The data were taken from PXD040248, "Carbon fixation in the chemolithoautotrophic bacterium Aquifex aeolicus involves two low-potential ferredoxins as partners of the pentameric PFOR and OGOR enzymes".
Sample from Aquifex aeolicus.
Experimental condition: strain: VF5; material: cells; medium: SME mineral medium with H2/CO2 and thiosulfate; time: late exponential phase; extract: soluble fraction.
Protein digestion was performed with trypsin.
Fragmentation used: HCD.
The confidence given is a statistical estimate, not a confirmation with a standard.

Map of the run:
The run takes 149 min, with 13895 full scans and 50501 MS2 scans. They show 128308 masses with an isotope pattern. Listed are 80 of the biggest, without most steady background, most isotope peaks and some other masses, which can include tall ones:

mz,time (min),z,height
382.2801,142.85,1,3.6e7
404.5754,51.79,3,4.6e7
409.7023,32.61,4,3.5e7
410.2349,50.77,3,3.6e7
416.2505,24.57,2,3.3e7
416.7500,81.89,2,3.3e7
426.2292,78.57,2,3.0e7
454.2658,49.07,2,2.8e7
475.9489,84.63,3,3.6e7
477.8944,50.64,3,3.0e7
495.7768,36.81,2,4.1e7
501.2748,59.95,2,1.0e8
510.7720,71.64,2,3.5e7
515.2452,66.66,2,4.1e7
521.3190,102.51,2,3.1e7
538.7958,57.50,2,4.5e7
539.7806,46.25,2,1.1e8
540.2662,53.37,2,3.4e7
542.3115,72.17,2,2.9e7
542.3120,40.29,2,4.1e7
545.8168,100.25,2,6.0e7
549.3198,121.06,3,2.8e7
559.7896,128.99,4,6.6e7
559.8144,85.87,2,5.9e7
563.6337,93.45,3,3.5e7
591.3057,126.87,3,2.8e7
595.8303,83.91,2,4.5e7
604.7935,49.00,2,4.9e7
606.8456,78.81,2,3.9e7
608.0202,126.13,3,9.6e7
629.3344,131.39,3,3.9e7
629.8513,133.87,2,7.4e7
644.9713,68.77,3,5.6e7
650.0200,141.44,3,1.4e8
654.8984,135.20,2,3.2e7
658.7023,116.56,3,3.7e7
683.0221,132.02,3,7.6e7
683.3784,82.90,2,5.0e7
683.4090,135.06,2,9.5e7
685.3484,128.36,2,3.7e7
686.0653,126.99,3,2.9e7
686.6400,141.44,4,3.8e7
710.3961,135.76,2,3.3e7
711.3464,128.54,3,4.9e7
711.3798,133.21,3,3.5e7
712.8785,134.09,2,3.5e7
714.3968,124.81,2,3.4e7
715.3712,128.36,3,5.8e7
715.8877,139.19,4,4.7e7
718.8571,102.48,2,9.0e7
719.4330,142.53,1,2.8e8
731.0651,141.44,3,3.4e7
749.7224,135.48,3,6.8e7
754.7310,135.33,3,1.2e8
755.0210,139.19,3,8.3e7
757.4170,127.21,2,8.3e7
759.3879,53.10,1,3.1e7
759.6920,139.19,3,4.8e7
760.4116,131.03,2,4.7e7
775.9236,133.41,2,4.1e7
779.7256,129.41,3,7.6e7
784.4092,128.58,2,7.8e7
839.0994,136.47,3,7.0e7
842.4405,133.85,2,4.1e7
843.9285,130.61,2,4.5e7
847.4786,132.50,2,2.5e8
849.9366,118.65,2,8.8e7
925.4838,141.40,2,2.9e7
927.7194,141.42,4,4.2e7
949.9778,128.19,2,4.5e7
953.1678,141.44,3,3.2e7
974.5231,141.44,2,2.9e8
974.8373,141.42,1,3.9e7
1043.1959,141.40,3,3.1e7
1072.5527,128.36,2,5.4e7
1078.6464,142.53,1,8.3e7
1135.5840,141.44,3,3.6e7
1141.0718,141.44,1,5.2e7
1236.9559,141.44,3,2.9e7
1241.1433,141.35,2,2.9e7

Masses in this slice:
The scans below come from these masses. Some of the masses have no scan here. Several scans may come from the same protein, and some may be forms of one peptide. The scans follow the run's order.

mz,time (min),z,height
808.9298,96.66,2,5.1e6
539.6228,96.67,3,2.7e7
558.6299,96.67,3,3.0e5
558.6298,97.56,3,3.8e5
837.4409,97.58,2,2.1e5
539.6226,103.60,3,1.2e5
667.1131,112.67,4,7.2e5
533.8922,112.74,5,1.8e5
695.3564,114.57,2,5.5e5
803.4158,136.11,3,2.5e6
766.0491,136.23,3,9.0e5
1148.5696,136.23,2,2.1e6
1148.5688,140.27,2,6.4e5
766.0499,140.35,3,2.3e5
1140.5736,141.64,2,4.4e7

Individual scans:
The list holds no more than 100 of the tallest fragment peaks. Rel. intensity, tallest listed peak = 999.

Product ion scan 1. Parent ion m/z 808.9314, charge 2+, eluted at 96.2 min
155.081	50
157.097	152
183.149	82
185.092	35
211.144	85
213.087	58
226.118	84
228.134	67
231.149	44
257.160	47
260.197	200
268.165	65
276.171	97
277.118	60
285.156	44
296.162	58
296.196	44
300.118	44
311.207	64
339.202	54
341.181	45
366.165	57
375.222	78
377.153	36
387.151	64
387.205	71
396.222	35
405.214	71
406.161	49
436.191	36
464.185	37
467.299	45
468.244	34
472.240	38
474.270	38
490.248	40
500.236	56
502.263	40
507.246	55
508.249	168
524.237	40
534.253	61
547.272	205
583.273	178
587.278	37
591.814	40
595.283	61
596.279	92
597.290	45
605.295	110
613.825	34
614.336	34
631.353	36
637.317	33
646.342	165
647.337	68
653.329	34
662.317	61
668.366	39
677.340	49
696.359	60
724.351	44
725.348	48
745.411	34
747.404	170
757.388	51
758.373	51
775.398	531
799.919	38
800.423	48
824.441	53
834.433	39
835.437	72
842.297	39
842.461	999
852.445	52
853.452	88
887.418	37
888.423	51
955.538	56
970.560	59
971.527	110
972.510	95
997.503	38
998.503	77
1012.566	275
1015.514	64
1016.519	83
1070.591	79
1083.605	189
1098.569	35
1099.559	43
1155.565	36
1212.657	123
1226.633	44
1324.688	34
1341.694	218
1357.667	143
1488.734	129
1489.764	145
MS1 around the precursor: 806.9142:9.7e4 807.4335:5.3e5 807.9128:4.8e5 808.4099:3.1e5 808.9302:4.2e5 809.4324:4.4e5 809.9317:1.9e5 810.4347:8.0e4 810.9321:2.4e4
Peptide call: KFEEAGIPVVGDDIK
Estimated probability: 99%
Protein: Myo-inositol-1-phosphate synthase GAPDH-like domain-containing protein (aq_1763, O67641)
Labelled peaks: 842.461: y8, 775.398: b7, 1012.566: y10, 1341.694: y13, 547.272: y5, 260.197: y2, 1083.605: y11, 583.273: int PVVGDD, 747.404: a7, 646.342: y6, 157.097: int VG, 1357.667: b13, 1212.657: y12, 605.295: b5, 971.527: b9, 276.171: b2, 211.144: int IP, 183.149: int IP-28, 1070.591: b10, 375.222: y3, 405.214: b3, 387.205: b3-18, 268.165: int GIP, 387.151: int EEAG, 534.253: b4, 662.317: b6, 277.118: int FE, 955.538: y9, 339.202: int AGIP, 824.441: y8-18, 758.373: b7-17, 757.388: b7-18, 406.161: int FEE, 800.423: precursor-17^2+, 296.196: int PVV, 490.248: y4, 472.240: y4-18, 799.919: precursor-18^2+, 587.278: b5-18, 745.411: y7, 468.244: int PVVGD

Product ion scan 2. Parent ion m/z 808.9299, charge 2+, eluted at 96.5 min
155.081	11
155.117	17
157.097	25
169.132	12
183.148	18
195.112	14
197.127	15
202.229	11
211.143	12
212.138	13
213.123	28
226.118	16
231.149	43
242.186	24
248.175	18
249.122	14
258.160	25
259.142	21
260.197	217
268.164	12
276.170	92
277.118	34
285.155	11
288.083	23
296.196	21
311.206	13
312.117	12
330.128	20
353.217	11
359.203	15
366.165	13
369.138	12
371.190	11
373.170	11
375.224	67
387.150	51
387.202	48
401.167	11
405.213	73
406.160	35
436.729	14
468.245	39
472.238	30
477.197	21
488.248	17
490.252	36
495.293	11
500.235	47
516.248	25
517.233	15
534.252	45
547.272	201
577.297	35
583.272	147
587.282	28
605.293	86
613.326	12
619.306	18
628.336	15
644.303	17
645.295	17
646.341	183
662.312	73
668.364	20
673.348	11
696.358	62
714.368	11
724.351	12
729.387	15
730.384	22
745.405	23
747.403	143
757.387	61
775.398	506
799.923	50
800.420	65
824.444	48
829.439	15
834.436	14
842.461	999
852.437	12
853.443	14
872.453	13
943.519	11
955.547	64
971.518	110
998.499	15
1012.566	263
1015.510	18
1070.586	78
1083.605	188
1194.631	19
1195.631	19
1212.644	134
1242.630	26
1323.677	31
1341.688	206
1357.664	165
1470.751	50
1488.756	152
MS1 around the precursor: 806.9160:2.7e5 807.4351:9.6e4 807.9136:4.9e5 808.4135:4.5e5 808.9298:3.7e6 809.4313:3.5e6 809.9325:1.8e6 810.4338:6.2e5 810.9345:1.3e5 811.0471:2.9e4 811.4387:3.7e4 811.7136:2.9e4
The same precursor as scan 1 and at about the same time. The peaks in common include that scan's y6, y7, y8, y9, y10, y11, y12 and y13.
Peptide call: KFEEAGIPVVGDDIK
Estimated probability: 99%
Protein: Myo-inositol-1-phosphate synthase GAPDH-like domain-containing protein (aq_1763, O67641)
Labelled peaks: 842.461: y8, 775.398: b7, 1012.566: y10, 260.197: y2, 1341.688: y13, 547.272: y5, 1083.605: y11, 646.341: y6, 1357.664: b13, 1488.756: y14, 583.272: int PVVGDD, 747.403: a7, 1212.644: y12, 971.518: b9, 276.170: b2, 605.293: b5, 1070.586: b10, 405.213: b3, 662.312: b6, 375.224: y3, 800.420: precursor-17^2+, 955.547: y9, 757.387: b7-18, 387.150: int EEAG, 799.923: precursor-18^2+, 1470.751: b14, 387.202: b3-18, 824.444: y8-18, 534.252: b4, 468.245: int PVVGD, 490.252: y4, 577.297: a5, 406.160: int FEE, 277.118: int FE, 1323.677: y13-18, 472.238: y4-18, 587.282: b5-18, 1242.630: b12, 157.097: int VG, 516.248: b4-18, 258.160: b2-18, 242.186: y2-18, 745.405: y7, 288.083: int GDD, 259.142: b2-17, 477.197: int FEEA, 296.196: int PVV, 330.128: int EEA, 1194.631: y12-18, 1195.631: y12-18 M+1, 248.175: a2, 183.148: int IP-28, 644.303: b6-18, 517.233: b4-17, 197.127: int PV, 628.336: y6-18, 436.729: b8^2+, 249.122: int FE-28, 872.453: b8, 211.143: int IP, 312.117: int EEA-18, 169.132: int PV-28, 268.164: int GIP, 943.519: a9, 371.190: int EAGI, 353.217: int PVVG, 401.167: int GDDI

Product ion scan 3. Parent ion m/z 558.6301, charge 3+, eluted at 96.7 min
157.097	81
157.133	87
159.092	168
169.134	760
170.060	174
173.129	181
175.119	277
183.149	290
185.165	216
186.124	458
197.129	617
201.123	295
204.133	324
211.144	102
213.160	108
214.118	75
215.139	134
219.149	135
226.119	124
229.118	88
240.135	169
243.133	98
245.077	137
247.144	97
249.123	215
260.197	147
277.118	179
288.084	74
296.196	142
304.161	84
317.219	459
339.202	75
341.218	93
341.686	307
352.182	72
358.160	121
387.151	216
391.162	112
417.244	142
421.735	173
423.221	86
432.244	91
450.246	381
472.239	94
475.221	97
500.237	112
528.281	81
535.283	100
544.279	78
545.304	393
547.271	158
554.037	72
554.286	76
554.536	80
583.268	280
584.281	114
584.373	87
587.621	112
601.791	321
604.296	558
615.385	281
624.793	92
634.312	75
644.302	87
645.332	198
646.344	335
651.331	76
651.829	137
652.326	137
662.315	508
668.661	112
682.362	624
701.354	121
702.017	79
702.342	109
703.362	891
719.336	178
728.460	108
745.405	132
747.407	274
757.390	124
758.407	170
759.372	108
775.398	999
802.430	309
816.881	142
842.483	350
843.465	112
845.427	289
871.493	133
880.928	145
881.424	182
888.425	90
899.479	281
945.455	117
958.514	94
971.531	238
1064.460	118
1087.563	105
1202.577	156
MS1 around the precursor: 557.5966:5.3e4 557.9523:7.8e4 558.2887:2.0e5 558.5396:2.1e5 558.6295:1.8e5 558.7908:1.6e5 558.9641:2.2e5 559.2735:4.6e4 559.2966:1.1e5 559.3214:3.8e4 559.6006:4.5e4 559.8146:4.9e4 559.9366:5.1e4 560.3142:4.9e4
Peptide call: KFEEAGIPVVGDD[Carbamidomethyl]IK
Estimated probability: 45%
Other candidates: KFEEAGIPVVGDDIK[Carbamidomethyl] (25%); anything else (30%)
These differ only in where the modification sits.
Protein: Myo-inositol-1-phosphate synthase GAPDH-like domain-containing protein (aq_1763, O67641), if the peptide is right
Labelled peaks for the first candidate: 775.398: b7, 703.362: y6, 604.296: y5, 662.315: b6, 450.246: y8^2+, 802.430: y7, 899.479: y8, 747.407: a7, 971.531: b9, 387.151: int EEAG, 547.271: y4, 260.197: y2, 296.196: int PVV, 757.390: b7-18, 432.244: y3, 644.302: b6-18, 339.202: int AGIP, 352.182: y6^2+

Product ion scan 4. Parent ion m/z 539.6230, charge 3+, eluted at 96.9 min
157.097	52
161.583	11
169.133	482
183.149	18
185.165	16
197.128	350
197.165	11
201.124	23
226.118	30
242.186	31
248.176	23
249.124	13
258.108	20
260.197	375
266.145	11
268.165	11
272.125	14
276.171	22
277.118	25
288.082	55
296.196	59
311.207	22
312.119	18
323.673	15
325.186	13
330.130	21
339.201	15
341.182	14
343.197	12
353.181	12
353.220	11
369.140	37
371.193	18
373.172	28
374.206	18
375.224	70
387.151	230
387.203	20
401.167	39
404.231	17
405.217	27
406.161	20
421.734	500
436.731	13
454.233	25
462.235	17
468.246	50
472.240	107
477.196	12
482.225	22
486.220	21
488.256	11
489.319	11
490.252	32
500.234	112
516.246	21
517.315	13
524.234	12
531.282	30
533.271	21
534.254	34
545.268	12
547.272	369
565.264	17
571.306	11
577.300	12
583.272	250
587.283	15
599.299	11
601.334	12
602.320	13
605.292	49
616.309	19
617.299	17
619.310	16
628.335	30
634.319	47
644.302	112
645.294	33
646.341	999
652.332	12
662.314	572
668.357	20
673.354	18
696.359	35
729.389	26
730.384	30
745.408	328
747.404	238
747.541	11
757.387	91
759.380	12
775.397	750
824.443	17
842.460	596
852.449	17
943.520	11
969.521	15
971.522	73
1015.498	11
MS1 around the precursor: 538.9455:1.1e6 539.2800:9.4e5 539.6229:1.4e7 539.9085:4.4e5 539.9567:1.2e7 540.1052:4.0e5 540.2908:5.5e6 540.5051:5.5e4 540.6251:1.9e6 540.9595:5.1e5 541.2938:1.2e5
Same neutral mass as scan 1, at another charge. The peaks in common include scan 1's b9, y2, y3, y4, y5, y6, y7 and y8.
Peptide call: KFEEAGIPVVGDDIK
Estimated probability: 99%
Protein: Myo-inositol-1-phosphate synthase GAPDH-like domain-containing protein (aq_1763, O67641)
Labelled peaks: 646.341: y6, 775.397: b7, 842.460: y8, 662.314: b6, 421.734: y8^2+, 169.133: int PV-28, 260.197: y2, 547.272: y5, 197.128: int PV, 745.408: y7, 583.272: int PVVGDD, 747.404: a7, 387.151: int EEAG, 644.302: b6-18, 472.240: y4-18, 757.387: b7-18, 971.522: b9, 375.224: y3, 296.196: int PVV, 288.082: int GDD, 157.097: int VG, 468.246: int PVVGD, 605.292: b5, 634.319: a6, 401.167: int GDDI, 534.254: b4, 490.252: y4, 242.186: y2-18, 628.335: y6-18, 405.217: b3, 277.118: int FE, 248.176: a2, 276.171: b2, 330.130: int EEA, 516.246: b4-18, 387.203: b3-18, 258.108: int EAG, 406.161: int FEE, 371.193: int EAGI, 312.119: int EEA-18, 339.201: int AGIP, 587.283: b5-18, 323.673: y6^2+, 272.125: int VGD, 249.124: int FE-28, 436.731: b8^2+, 477.196: int FEEA, 577.300: a5, 943.520: a9, 353.220: int PVVG, 268.165: int GIP

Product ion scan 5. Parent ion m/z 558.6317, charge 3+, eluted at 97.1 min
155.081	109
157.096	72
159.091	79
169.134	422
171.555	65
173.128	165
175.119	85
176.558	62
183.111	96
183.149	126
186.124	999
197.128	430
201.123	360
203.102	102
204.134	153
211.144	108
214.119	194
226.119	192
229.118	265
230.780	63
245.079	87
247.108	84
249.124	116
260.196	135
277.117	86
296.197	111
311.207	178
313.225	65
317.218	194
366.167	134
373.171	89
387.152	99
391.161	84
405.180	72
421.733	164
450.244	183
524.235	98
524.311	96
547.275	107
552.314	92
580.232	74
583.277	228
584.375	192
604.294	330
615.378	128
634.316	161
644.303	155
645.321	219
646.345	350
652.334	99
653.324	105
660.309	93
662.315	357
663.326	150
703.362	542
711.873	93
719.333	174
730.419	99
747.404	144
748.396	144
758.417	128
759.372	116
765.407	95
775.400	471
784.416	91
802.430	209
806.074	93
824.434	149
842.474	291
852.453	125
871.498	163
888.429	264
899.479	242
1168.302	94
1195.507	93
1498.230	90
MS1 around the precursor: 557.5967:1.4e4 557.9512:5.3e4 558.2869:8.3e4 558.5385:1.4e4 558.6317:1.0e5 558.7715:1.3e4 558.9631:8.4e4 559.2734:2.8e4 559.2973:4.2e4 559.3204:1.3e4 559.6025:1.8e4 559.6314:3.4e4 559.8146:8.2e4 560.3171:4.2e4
Peptide call: KFEEAGIPVVGD[Carbamidomethyl]DIK
Estimated probability: 30%
Other candidates: KFEEAGIPVVGDD[Carbamidomethyl]IK (30%); KFEEAGIPVVGDDIK[Carbamidomethyl] (15%); anything else (25%)
These differ only in where the modification sits.
Protein: Myo-inositol-1-phosphate synthase GAPDH-like domain-containing protein (aq_1763, O67641), if the peptide is right
Labelled peaks for the first candidate: 703.362: y6, 775.400: b7, 662.315: b6, 604.294: y5, 899.479: y8, 802.430: y7, 450.244: y8^2+, 634.316: a6, 644.303: b6-18, 747.404: a7, 260.196: y2, 296.197: int PVV, 547.275: y4, 387.152: int EEAG, 784.416: y7-18

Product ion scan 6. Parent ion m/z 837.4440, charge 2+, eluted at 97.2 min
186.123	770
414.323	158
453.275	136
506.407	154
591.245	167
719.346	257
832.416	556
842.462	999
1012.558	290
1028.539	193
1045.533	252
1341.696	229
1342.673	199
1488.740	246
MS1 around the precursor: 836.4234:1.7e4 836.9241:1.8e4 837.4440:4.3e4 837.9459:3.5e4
Peptide call: [Carbamidomethyl]-KFEEAGIPVVGDDIK
Estimated probability: 30%
Other candidates: K[Carbamidomethyl]FEEAGIPVVGDDIK (10%); anything else (60%)
These differ only in where the modification sits.
Protein: Myo-inositol-1-phosphate synthase GAPDH-like domain-containing protein (aq_1763, O67641), if the peptide is right
Labelled peaks for the first candidate: 842.462: y8, 186.123: b1, 832.416: b7, 1012.558: y10, 719.346: b6, 1488.740: y14, 1341.696: y13, 1028.539: b9

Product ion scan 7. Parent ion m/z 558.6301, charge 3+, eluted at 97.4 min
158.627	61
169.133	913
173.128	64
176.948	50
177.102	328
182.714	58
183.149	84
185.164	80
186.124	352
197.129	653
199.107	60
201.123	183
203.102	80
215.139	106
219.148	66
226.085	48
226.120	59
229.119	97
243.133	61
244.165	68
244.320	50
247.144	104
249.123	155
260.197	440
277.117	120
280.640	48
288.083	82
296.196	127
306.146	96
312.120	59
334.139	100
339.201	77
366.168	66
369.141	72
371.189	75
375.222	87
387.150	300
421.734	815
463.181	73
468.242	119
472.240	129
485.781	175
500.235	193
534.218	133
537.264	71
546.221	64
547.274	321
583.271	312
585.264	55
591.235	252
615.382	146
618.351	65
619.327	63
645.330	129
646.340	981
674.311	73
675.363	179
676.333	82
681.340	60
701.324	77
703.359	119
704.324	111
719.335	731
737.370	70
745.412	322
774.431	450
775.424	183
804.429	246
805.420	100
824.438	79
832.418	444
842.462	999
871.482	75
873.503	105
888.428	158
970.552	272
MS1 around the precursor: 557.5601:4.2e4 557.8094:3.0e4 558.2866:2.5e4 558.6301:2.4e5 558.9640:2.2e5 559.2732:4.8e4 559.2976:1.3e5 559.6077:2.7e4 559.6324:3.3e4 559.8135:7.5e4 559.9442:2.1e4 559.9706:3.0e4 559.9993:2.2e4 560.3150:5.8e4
Against scan 1, the neutral mass is about 57.02 Da heavier. Recurring here: that scan's y2, y3, y5, y6, y7 and y8. Shifted by that mass: scan 1's b6 to 719.335, b7 to 832.418.
Peptide call: [Carbamidomethyl]-KFEEAGIPVVGDDIK
Estimated probability: 55%
Other candidates: K[Carbamidomethyl]FEEAGIPVVGDDIK (25%); anything else (20%)
These differ only in where the modification sits.
Protein: Myo-inositol-1-phosphate synthase GAPDH-like domain-containing protein (aq_1763, O67641), if the peptide is right
Labelled peaks for the first candidate: 842.462: y8, 646.340: y6, 421.734: y8^2+, 719.335: b6, 832.418: b7, 260.197: y2, 186.124: b1, 745.412: y7, 547.274: y5, 583.271: int PVVGDD, 387.150: int EEAG, 804.429: a7, 472.240: y4-18, 296.196: int PVV, 468.242: int PVVGD, 375.222: y3, 288.083: int GDD, 339.201: int AGIP, 701.324: b6-18

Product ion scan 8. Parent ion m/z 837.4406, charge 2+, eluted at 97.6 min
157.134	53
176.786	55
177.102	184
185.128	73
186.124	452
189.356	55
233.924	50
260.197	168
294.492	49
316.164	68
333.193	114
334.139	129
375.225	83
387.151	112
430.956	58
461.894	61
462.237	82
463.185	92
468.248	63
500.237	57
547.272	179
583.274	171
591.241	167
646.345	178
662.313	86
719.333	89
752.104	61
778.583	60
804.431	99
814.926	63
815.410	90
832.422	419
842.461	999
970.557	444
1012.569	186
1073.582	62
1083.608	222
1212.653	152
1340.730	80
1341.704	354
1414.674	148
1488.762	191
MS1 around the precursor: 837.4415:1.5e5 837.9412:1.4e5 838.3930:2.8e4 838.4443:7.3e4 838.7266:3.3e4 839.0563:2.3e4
Relative to scan 1, the neutral mass is about 57.02 Da heavier. The peaks in common include that scan's y3, y5, y6, y8, y10, y11, y12 and y13. Moved by the same mass: scan 1's b2 to 333.193, b3 to 462.237, b5 to 662.313, b6 to 719.333, b7 to 832.422.
Peptide call: [Carbamidomethyl]-KFEEAGIPVVGDDIK
Estimated probability: 80%
Other candidates: K[Carbamidomethyl]FEEAGIPVVGDDIK (10%)
These differ only in where the modification sits.
Protein: Myo-inositol-1-phosphate synthase GAPDH-like domain-containing protein (aq_1763, O67641)
Labelled peaks for the first candidate: 842.461: y8, 186.124: b1, 832.422: b7, 1341.704: y13, 1083.608: y11, 1488.762: y14, 1012.569: y10, 547.272: y5, 646.345: y6, 583.274: int PVVGDD, 260.197: y2, 1212.653: y12, 1414.674: b13, 333.193: b2, 387.151: int EEAG, 804.431: a7, 719.333: b6, 662.313: b5, 375.225: y3, 462.237: b3, 316.164: b2-17, 468.248: int PVVGD

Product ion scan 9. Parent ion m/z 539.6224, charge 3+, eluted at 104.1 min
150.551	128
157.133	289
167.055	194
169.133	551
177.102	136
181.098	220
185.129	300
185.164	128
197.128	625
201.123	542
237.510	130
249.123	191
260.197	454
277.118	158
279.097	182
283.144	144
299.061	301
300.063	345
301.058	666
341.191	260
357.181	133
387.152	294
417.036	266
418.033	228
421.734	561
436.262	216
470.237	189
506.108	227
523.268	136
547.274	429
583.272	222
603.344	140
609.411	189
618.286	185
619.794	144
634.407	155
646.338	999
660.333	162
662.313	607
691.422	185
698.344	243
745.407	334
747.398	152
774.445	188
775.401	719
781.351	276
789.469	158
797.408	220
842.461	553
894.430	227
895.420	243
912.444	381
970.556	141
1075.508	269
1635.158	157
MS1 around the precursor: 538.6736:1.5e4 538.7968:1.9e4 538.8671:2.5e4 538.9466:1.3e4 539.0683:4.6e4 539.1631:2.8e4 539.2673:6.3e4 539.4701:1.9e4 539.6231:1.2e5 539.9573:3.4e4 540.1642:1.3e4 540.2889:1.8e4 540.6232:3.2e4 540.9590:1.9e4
Same neutral mass as scan 2, at another charge, but 8 min later. Shared peaks include scan 2's b6, b7, y2, y5, y6, y7 and y8.
Peptide call: KFEEAGIPVVGDDIK
Estimated probability: 90%
Protein: Myo-inositol-1-phosphate synthase GAPDH-like domain-containing protein (aq_1763, O67641)
Labelled peaks: 646.338: y6, 775.401: b7, 662.313: b6, 421.734: y8^2+, 842.461: y8, 260.197: y2, 547.274: y5, 745.407: y7, 387.152: int EEAG, 583.272: int PVVGDD, 747.398: a7
Further peaks fit a co-eluting peptide: KVHLGVGPTTEEGFYYDVEVEGHK (5+, m/z 538.87): 341.191: y3, 470.237: y4, 634.407: b6, 691.422: b7, 698.344: y6, 912.444: y8, 1075.508: y9

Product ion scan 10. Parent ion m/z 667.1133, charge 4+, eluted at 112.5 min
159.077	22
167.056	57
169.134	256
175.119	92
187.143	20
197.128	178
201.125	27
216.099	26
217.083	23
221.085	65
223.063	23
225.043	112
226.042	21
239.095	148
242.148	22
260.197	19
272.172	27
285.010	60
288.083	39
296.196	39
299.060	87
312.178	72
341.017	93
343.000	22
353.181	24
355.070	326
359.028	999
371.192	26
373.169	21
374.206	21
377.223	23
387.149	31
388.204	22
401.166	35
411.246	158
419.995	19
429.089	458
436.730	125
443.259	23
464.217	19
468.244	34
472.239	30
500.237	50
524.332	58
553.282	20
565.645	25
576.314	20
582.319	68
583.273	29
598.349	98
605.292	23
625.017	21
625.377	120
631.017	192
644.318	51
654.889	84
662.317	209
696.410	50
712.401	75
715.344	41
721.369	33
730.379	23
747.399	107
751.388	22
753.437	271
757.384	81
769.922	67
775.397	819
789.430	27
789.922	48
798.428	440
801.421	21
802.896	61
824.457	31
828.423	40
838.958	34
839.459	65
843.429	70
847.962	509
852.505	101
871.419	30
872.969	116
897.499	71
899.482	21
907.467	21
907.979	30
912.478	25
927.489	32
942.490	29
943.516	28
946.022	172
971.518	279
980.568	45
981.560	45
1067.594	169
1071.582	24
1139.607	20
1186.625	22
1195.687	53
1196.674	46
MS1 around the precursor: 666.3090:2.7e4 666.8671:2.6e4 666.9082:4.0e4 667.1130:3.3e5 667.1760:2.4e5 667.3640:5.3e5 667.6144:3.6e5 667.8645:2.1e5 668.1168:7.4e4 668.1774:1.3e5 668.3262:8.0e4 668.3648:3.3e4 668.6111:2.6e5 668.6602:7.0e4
Compared with scan 1, the neutral mass is about 1048.58 Da heavier. Recurring here: scan 1's b5, b6, b7 and b9.
Peptide call: KFEEAGIPVVGDDIKSQVGATIVHR
Estimated probability: 99%
Protein: Myo-inositol-1-phosphate synthase GAPDH-like domain-containing protein (aq_1763, O67641)
Labelled peaks: 775.397: b7, 847.962: y16^2+, 798.428: y15^2+, 971.518: b9, 753.437: y7, 169.134: int PV-28, 662.317: b6, 631.017: y18^3+, 197.128: int PV, 946.022: y18^2+, 1067.594: y10, 411.246: y3, 436.730: b8^2+, 625.377: y5, 747.399: a7, 852.505: y8, 598.349: y11^2+, 175.119: y1, 654.889: y12^2+, 757.384: b7-18, 712.401: y13^2+, 312.178: y2, 897.499: y17^2+, 769.922: y14^2+, 839.459: y16-18^2+ M+1, 524.332: y4, 1195.687: y11, 696.410: y6, 789.922: y15-17^2+, 980.568: y9, 288.083: int GDD, 296.196: int PVV, 401.166: int GDDI, 468.244: int PVVGD, 838.958: y16-18^2+, 387.149: int EEAG, 472.239: int DDIK, 583.273: int PVVGDD, 789.430: y15-18^2+, 216.099: int SQ, 371.192: int EAGI, 565.645: y16^3+, 605.292: b5, 443.259: int KSQV, 377.223: y7^2+, 388.204: b7^2+, 242.148: int AGI, 1186.625: y23-18^2+, 907.467: b17^2+

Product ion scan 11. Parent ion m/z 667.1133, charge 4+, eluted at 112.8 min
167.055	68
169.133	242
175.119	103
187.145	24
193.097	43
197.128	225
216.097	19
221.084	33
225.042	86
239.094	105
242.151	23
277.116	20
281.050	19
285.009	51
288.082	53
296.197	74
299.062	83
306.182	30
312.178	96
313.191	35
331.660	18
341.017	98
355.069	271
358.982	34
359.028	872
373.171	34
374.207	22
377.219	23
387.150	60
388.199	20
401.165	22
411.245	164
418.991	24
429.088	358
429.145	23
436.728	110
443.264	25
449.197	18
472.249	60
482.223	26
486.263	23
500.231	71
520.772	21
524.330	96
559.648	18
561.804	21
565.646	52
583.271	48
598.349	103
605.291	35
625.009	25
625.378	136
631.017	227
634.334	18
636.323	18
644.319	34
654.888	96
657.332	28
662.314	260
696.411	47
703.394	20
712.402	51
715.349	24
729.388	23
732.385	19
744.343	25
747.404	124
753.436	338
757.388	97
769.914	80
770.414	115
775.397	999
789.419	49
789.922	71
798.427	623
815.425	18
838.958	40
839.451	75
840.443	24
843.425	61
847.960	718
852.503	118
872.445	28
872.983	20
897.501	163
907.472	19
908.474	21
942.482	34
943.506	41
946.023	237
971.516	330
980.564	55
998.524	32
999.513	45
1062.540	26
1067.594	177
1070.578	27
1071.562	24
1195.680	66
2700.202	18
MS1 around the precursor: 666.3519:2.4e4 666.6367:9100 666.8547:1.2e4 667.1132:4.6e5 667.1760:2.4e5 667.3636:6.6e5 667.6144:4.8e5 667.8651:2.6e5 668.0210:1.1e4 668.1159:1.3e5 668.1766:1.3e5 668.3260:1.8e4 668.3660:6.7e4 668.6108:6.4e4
The same precursor as scan 10 and at about the same time. Recurring here: scan 10's y13^2+, y14^2+, y15^2+, y16^2+, y16^3+, y17^2+, y18^2+ and y18^3+.
Peptide call: KFEEAGIPVVGDDIKSQVGATIVHR
Estimated probability: 99%
Protein: Myo-inositol-1-phosphate synthase GAPDH-like domain-containing protein (aq_1763, O67641)
Labelled peaks: 775.397: b7, 847.960: y16^2+, 798.427: y15^2+, 753.436: y7, 971.516: b9, 662.314: b6, 169.133: int PV-28, 946.023: y18^2+, 631.017: y18^3+, 197.128: int PV, 1067.594: y10, 411.245: y3, 897.501: y17^2+, 625.378: y5, 747.404: a7, 852.503: y8, 770.414: y14^2+ M+1, 436.728: b8^2+, 598.349: y11^2+, 175.119: y1, 757.388: b7-18, 312.178: y2, 654.888: y12^2+, 524.330: y4, 769.914: y14^2+, 839.451: y16-17^2+, 296.197: int PVV, 789.922: y15-17^2+, 1195.680: y11, 387.150: int EEAG, 980.564: y9, 288.082: int GDD, 565.646: y16^3+, 712.402: y13^2+, 789.419: y15-18^2+, 583.271: int PVVGDD, 696.411: y6, 838.958: y16-18^2+, 605.291: b5, 313.191: y5^2+, 872.445: b8, 1070.578: b10, 1062.540: b21-18^2+, 443.264: int KSQV, 1071.562: b21^2+, 377.219: y7^2+, 242.151: int AGI, 486.263: b9^2+, 401.165: int GDDI, 388.199: b7^2+, 703.394: y13-18^2+, 277.116: int FE, 216.097: int SQ, 907.472: b17^2+, 331.660: b6^2+

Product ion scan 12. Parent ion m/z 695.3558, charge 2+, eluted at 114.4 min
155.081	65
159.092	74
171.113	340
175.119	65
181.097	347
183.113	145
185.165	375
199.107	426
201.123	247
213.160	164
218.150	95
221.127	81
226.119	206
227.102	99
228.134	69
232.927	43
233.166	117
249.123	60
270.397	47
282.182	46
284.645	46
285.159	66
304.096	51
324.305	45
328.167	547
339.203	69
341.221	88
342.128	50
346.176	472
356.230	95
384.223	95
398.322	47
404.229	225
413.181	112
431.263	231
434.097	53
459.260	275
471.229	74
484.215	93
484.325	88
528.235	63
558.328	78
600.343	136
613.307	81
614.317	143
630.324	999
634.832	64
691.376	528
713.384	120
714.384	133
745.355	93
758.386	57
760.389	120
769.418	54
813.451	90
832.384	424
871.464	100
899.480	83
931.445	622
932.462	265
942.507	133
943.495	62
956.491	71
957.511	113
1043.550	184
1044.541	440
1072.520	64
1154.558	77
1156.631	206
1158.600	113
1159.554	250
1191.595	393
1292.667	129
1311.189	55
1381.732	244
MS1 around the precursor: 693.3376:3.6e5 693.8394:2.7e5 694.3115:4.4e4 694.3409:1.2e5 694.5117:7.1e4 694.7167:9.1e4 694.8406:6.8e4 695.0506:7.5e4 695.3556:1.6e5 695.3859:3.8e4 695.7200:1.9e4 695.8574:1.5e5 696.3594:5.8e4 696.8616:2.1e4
Peptide call: PTFIVSDPEWAK
Estimated probability: 99%
Protein: Myo-inositol-1-phosphate synthase GAPDH-like domain-containing protein (aq_1763, O67641)
Labelled peaks: 630.324: y5, 931.445: y8, 328.167: b3-18, 346.176: b3, 1044.541: y9, 199.107: b2, 832.384: y7, 1191.595: y10, 185.165: int IV-28, 181.097: b2-18, 171.113: a2, 459.260: b4, 201.123: y2-17, 431.263: a4, 404.229: y3, 213.160: int IV, 760.389: b7, 413.181: int PEW, 227.102: int PE, 218.150: y2, 745.355: y6, 221.127: int TF-28, 558.328: b5, 1154.558: b10-18, 159.092: immonium W, 249.123: int TF, 342.128: int DPE

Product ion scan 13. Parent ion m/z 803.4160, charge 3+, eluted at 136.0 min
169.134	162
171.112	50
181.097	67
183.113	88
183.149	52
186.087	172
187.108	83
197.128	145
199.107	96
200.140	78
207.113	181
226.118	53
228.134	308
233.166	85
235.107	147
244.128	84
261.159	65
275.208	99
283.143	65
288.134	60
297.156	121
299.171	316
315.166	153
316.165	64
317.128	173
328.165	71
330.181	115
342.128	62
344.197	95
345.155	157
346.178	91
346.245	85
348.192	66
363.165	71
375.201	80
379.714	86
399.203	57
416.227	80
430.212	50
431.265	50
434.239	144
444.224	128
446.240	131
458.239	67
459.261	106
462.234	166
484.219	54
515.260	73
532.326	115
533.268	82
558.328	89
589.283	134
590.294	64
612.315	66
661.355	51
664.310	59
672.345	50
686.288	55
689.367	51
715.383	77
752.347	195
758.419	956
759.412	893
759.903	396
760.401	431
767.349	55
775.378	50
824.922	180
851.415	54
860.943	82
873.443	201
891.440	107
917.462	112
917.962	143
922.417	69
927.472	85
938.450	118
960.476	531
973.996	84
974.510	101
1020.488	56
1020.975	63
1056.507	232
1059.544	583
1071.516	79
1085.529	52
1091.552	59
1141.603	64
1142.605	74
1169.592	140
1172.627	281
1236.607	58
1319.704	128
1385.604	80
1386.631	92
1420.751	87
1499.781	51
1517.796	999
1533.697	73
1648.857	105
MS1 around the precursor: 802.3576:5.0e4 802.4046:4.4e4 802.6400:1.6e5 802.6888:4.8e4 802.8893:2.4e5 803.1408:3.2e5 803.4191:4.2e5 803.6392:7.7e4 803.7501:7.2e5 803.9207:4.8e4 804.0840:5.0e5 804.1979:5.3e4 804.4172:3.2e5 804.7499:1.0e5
Peptide call: AGVSFINAMPTFIVSDPEWAKK
Estimated probability: 99%
Protein: Myo-inositol-1-phosphate synthase GAPDH-like domain-containing protein (aq_1763, O67641)
Labelled peaks: 1517.796: y13, 758.419: y6, 759.412: y13^2+, 1059.544: y9, 960.476: y8, 760.401: b8, 299.171: int INA, 228.134: b3, 1172.627: y10, 873.443: y7, 207.113: int SF-28, 824.922: y14^2+, 317.128: int NAM, 186.087: int NA, 462.234: b5, 315.166: b4, 235.107: int SF, 434.239: a5, 917.962: y16^2+ M+1, 446.240: int FINA, 1319.704: y11, 444.224: b5-18, 297.156: b4-18, 532.326: y4, 330.181: int SFI-18, 917.462: y16^2+, 891.440: b9, 459.261: int PTFI, 1648.857: y14, 275.208: y2, 199.107: int PT, 346.178: int PTF, 558.328: int PTFIV, 1420.751: y12, 379.714: y6^2+, 346.245: y3, 233.166: int FI-28, 973.996: y17^2+, 244.128: int GVS, 187.108: int VS, 375.201: int FIN, 1071.516: b11-18, 200.140: a3, 515.260: int EWAK, 328.165: int PTF-18, 181.097: int PT-18, 612.315: int PEWAK, 348.192: int SFI, 261.159: int FI, 342.128: int DPE, 1236.607: b12, 484.219: int PEWA, 226.118: int GVS-18, 689.367: b7, 1499.781: y13-18, 430.212: int INAM, 171.112: int PT-28

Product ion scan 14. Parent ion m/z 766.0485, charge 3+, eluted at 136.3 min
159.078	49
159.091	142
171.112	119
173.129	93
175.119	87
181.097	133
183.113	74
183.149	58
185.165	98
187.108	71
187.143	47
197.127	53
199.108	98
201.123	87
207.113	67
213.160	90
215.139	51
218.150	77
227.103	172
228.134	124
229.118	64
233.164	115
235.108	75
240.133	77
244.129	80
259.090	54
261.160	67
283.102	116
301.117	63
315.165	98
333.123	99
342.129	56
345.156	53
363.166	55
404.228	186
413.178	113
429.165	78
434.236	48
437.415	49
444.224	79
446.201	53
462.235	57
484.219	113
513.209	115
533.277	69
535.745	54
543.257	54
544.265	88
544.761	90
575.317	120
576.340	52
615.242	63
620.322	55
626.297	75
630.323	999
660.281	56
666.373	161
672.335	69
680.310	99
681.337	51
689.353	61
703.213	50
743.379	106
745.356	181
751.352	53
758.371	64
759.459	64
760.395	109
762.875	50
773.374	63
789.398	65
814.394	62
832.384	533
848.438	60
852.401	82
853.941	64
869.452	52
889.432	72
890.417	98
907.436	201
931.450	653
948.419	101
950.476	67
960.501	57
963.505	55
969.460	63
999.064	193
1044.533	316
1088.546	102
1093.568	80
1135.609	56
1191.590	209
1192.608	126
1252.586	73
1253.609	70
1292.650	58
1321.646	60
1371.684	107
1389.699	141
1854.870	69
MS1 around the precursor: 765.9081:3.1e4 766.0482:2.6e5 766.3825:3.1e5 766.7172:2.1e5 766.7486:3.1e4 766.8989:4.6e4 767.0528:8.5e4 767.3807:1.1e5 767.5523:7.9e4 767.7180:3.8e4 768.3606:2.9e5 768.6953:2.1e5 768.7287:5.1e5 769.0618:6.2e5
Compared with scan 13, this peptide measures about 112.10 Da lighter. Shared peaks include that scan's b3, b4, b5, b7 and b8.
Peptide call: AGVSFINAM[Oxidation]PTFIVSDPEWAK
Estimated probability: 99%
Protein: Myo-inositol-1-phosphate synthase GAPDH-like domain-containing protein (aq_1763, O67641)
Labelled peaks: 630.323: y5, 931.450: y8, 832.384: y7, 1044.533: y9, 1191.590: y10, 907.436: b9, 404.228: y3, 745.356: y6, 227.103: int PE, 159.091: immonium W, 1389.699: y12, 181.097: int PT-18, 228.134: b3, 575.317: b6, 171.112: int PT-28, 233.164: int FI-28, 413.178: int PEW, 484.219: int PEWA, 760.395: b8, 1371.684: y12-18, 743.379: b8-17, 333.123: int NAM[Oxidation], 890.417: b9-17, 315.165: b4, 199.108: int PT, 185.165: int IV-28, 213.160: int IV, 201.123: y2-17, 852.401: y15-18^2+, 244.129: int GVS, 444.224: b5-18, 218.150: y2, 235.108: int SF, 1252.586: b12, 889.432: b9-18, 187.108: int VS, 672.335: b7-17, 533.277: y4, 261.160: int FI, 207.113: int SF-28, 689.353: b7, 1292.650: y11, 462.235: b5, 342.129: int DPE, 434.236: a5

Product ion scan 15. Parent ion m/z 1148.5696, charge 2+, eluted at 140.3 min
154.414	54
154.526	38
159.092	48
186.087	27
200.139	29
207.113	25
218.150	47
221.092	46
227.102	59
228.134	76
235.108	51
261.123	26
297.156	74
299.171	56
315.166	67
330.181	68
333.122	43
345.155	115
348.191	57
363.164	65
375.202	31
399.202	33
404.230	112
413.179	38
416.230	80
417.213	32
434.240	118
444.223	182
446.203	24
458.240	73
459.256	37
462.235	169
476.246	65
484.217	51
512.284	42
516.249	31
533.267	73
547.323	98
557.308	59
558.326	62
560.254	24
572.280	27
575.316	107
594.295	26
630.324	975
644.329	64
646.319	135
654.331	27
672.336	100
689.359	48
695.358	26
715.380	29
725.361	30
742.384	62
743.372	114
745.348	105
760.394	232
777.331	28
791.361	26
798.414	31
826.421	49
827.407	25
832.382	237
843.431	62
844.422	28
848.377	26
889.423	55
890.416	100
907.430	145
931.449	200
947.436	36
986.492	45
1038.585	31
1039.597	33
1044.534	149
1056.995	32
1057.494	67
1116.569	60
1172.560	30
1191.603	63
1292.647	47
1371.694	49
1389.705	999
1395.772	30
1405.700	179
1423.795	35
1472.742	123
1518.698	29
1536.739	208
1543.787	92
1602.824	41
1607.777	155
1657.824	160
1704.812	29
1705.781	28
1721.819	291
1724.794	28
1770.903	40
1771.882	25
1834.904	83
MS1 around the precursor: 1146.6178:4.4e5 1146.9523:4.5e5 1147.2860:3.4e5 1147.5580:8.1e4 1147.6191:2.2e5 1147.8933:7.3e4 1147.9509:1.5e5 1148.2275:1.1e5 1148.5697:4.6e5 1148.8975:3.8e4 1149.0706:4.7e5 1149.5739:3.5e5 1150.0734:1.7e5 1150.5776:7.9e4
Same neutral mass as scan 14, in a different charge state, but 4 min later. The peaks in common include that scan's y5, y6, y7, y8, y9, y10, y11 and y12.
Peptide call: AGVSFINAM[Oxidation]PTFIVSDPEWAK
Estimated probability: 99%
Protein: Myo-inositol-1-phosphate synthase GAPDH-like domain-containing protein (aq_1763, O67641)
Labelled peaks: 1389.705: y12, 630.324: y5, 1721.819: y15, 832.382: y7, 760.394: b8, 1536.739: y13, 931.449: y8, 444.223: b5-18, 462.235: b5, 1657.824: y15-64, 1607.777: y14, 1044.534: y9, 907.430: b9, 1472.742: y13-64, 434.240: a5, 743.372: b8-17, 404.230: y3, 575.316: b6, 745.348: y6, 672.336: b7-17, 890.416: b9-17, 547.323: a6, 1543.787: y14-64, 1834.904: y16, 228.134: b3, 297.156: b4-18, 533.267: y4, 330.181: int SFI-18, 315.166: b4, 1191.603: y10, 558.326: int PTFIV, 843.431: b9-64, 742.384: b8-18, 1116.569: precursor-64^2+, 227.102: int PE, 557.308: b6-18, 348.191: int SFI, 299.171: int INA, 889.423: b9-18, 484.217: int PEWA, 235.108: int SF, 1371.694: y12-18, 159.092: immonium W, 689.359: b7, 1292.647: y11, 218.150: y2, 333.122: int NAM[Oxidation], 1602.824: b16-64, 1770.903: y16-64, 413.179: int PEW, 516.249: y4-17, 375.202: int FIN, 200.139: a3, 1704.812: y15-17, 186.087: int NA, 695.358: y12^2+, 207.113: int SF-28, 446.203: int INAM[Oxidation]

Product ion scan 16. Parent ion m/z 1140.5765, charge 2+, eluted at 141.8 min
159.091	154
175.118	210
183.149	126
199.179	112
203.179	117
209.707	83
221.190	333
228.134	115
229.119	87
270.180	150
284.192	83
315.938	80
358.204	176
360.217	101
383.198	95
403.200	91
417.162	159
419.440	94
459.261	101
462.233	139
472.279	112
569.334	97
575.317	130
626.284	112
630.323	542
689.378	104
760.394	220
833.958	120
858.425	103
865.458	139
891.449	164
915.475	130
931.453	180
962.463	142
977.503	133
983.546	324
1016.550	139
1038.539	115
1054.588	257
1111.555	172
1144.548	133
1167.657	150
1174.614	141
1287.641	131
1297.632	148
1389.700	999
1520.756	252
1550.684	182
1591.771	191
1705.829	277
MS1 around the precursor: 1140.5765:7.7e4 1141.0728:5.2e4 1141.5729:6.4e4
Compared with scan 14, the neutral mass is about 15.99 Da lighter. The peaks in common include scan 14's b3, b5, b6, b8, y5, y8 and y12. Moved by the same mass: that scan's b9 to 891.449.
Peptide call: AGVSFINAMPTFIVSDPEWAK
Estimated probability: 90%
Protein: Myo-inositol-1-phosphate synthase GAPDH-like domain-containing protein (aq_1763, O67641)
Labelled peaks: 1389.700: y12, 630.323: y5, 1705.829: y15, 1520.756: y13, 760.394: b8, 1591.771: y14, 931.453: y8, 891.449: b9, 159.091: immonium W, 462.233: b5, 575.317: b6, 228.134: b3, 459.261: int PTFI

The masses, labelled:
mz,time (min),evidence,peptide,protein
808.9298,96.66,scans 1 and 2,KFEEAGIPVVGDDIK,Myo-inositol-1-phosphate synthase GAPDH-like domain-containing protein (O67641)
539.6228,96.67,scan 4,KFEEAGIPVVGDDIK,Myo-inositol-1-phosphate synthase GAPDH-like domain-containing protein (O67641)
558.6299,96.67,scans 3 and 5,KFEEAGIPVVGDD[Carbamidomethyl]IK (only a guess),"Myo-inositol-1-phosphate synthase GAPDH-like domain-containing protein (O67641), if the peptide is right"
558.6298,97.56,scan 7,[Carbamidomethyl]-KFEEAGIPVVGDDIK (uncertain),"Myo-inositol-1-phosphate synthase GAPDH-like domain-containing protein (O67641), if the peptide is right"
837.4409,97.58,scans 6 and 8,[Carbamidomethyl]-KFEEAGIPVVGDDIK (site uncertain),Myo-inositol-1-phosphate synthase GAPDH-like domain-containing protein (O67641)
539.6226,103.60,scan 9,KFEEAGIPVVGDDIK,Myo-inositol-1-phosphate synthase GAPDH-like domain-containing protein (O67641)
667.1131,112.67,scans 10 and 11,KFEEAGIPVVGDDIKSQVGATIVHR,Myo-inositol-1-phosphate synthase GAPDH-like domain-containing protein (O67641)
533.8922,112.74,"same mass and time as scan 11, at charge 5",KFEEAGIPVVGDDIKSQVGATIVHR,Myo-inositol-1-phosphate synthase GAPDH-like domain-containing protein (O67641)
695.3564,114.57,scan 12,PTFIVSDPEWAK,Myo-inositol-1-phosphate synthase GAPDH-like domain-containing protein (O67641)
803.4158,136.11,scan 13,AGVSFINAMPTFIVSDPEWAKK,Myo-inositol-1-phosphate synthase GAPDH-like domain-containing protein (O67641)
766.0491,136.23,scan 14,AGVSFINAM[Oxidation]PTFIVSDPEWAK,Myo-inositol-1-phosphate synthase GAPDH-like domain-containing protein (O67641)
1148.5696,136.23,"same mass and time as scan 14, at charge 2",AGVSFINAM[Oxidation]PTFIVSDPEWAK,Myo-inositol-1-phosphate synthase GAPDH-like domain-containing protein (O67641)
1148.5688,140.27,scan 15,AGVSFINAM[Oxidation]PTFIVSDPEWAK,Myo-inositol-1-phosphate synthase GAPDH-like domain-containing protein (O67641)
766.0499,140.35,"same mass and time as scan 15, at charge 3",AGVSFINAM[Oxidation]PTFIVSDPEWAK,Myo-inositol-1-phosphate synthase GAPDH-like domain-containing protein (O67641)
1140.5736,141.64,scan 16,AGVSFINAMPTFIVSDPEWAK,Myo-inositol-1-phosphate synthase GAPDH-like domain-containing protein (O67641)

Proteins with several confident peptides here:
- Scans 1, 2, 4, 8, 9, 10, 11, 12, 13, 14, 15 and 16: 5 peptides of Myo-inositol-1-phosphate synthase GAPDH-like domain-containing protein (aq_1763, O67641). These scans cover residues 157-202 of its 364 residues. Scans 3, 5, 6 and 7 may belong here too.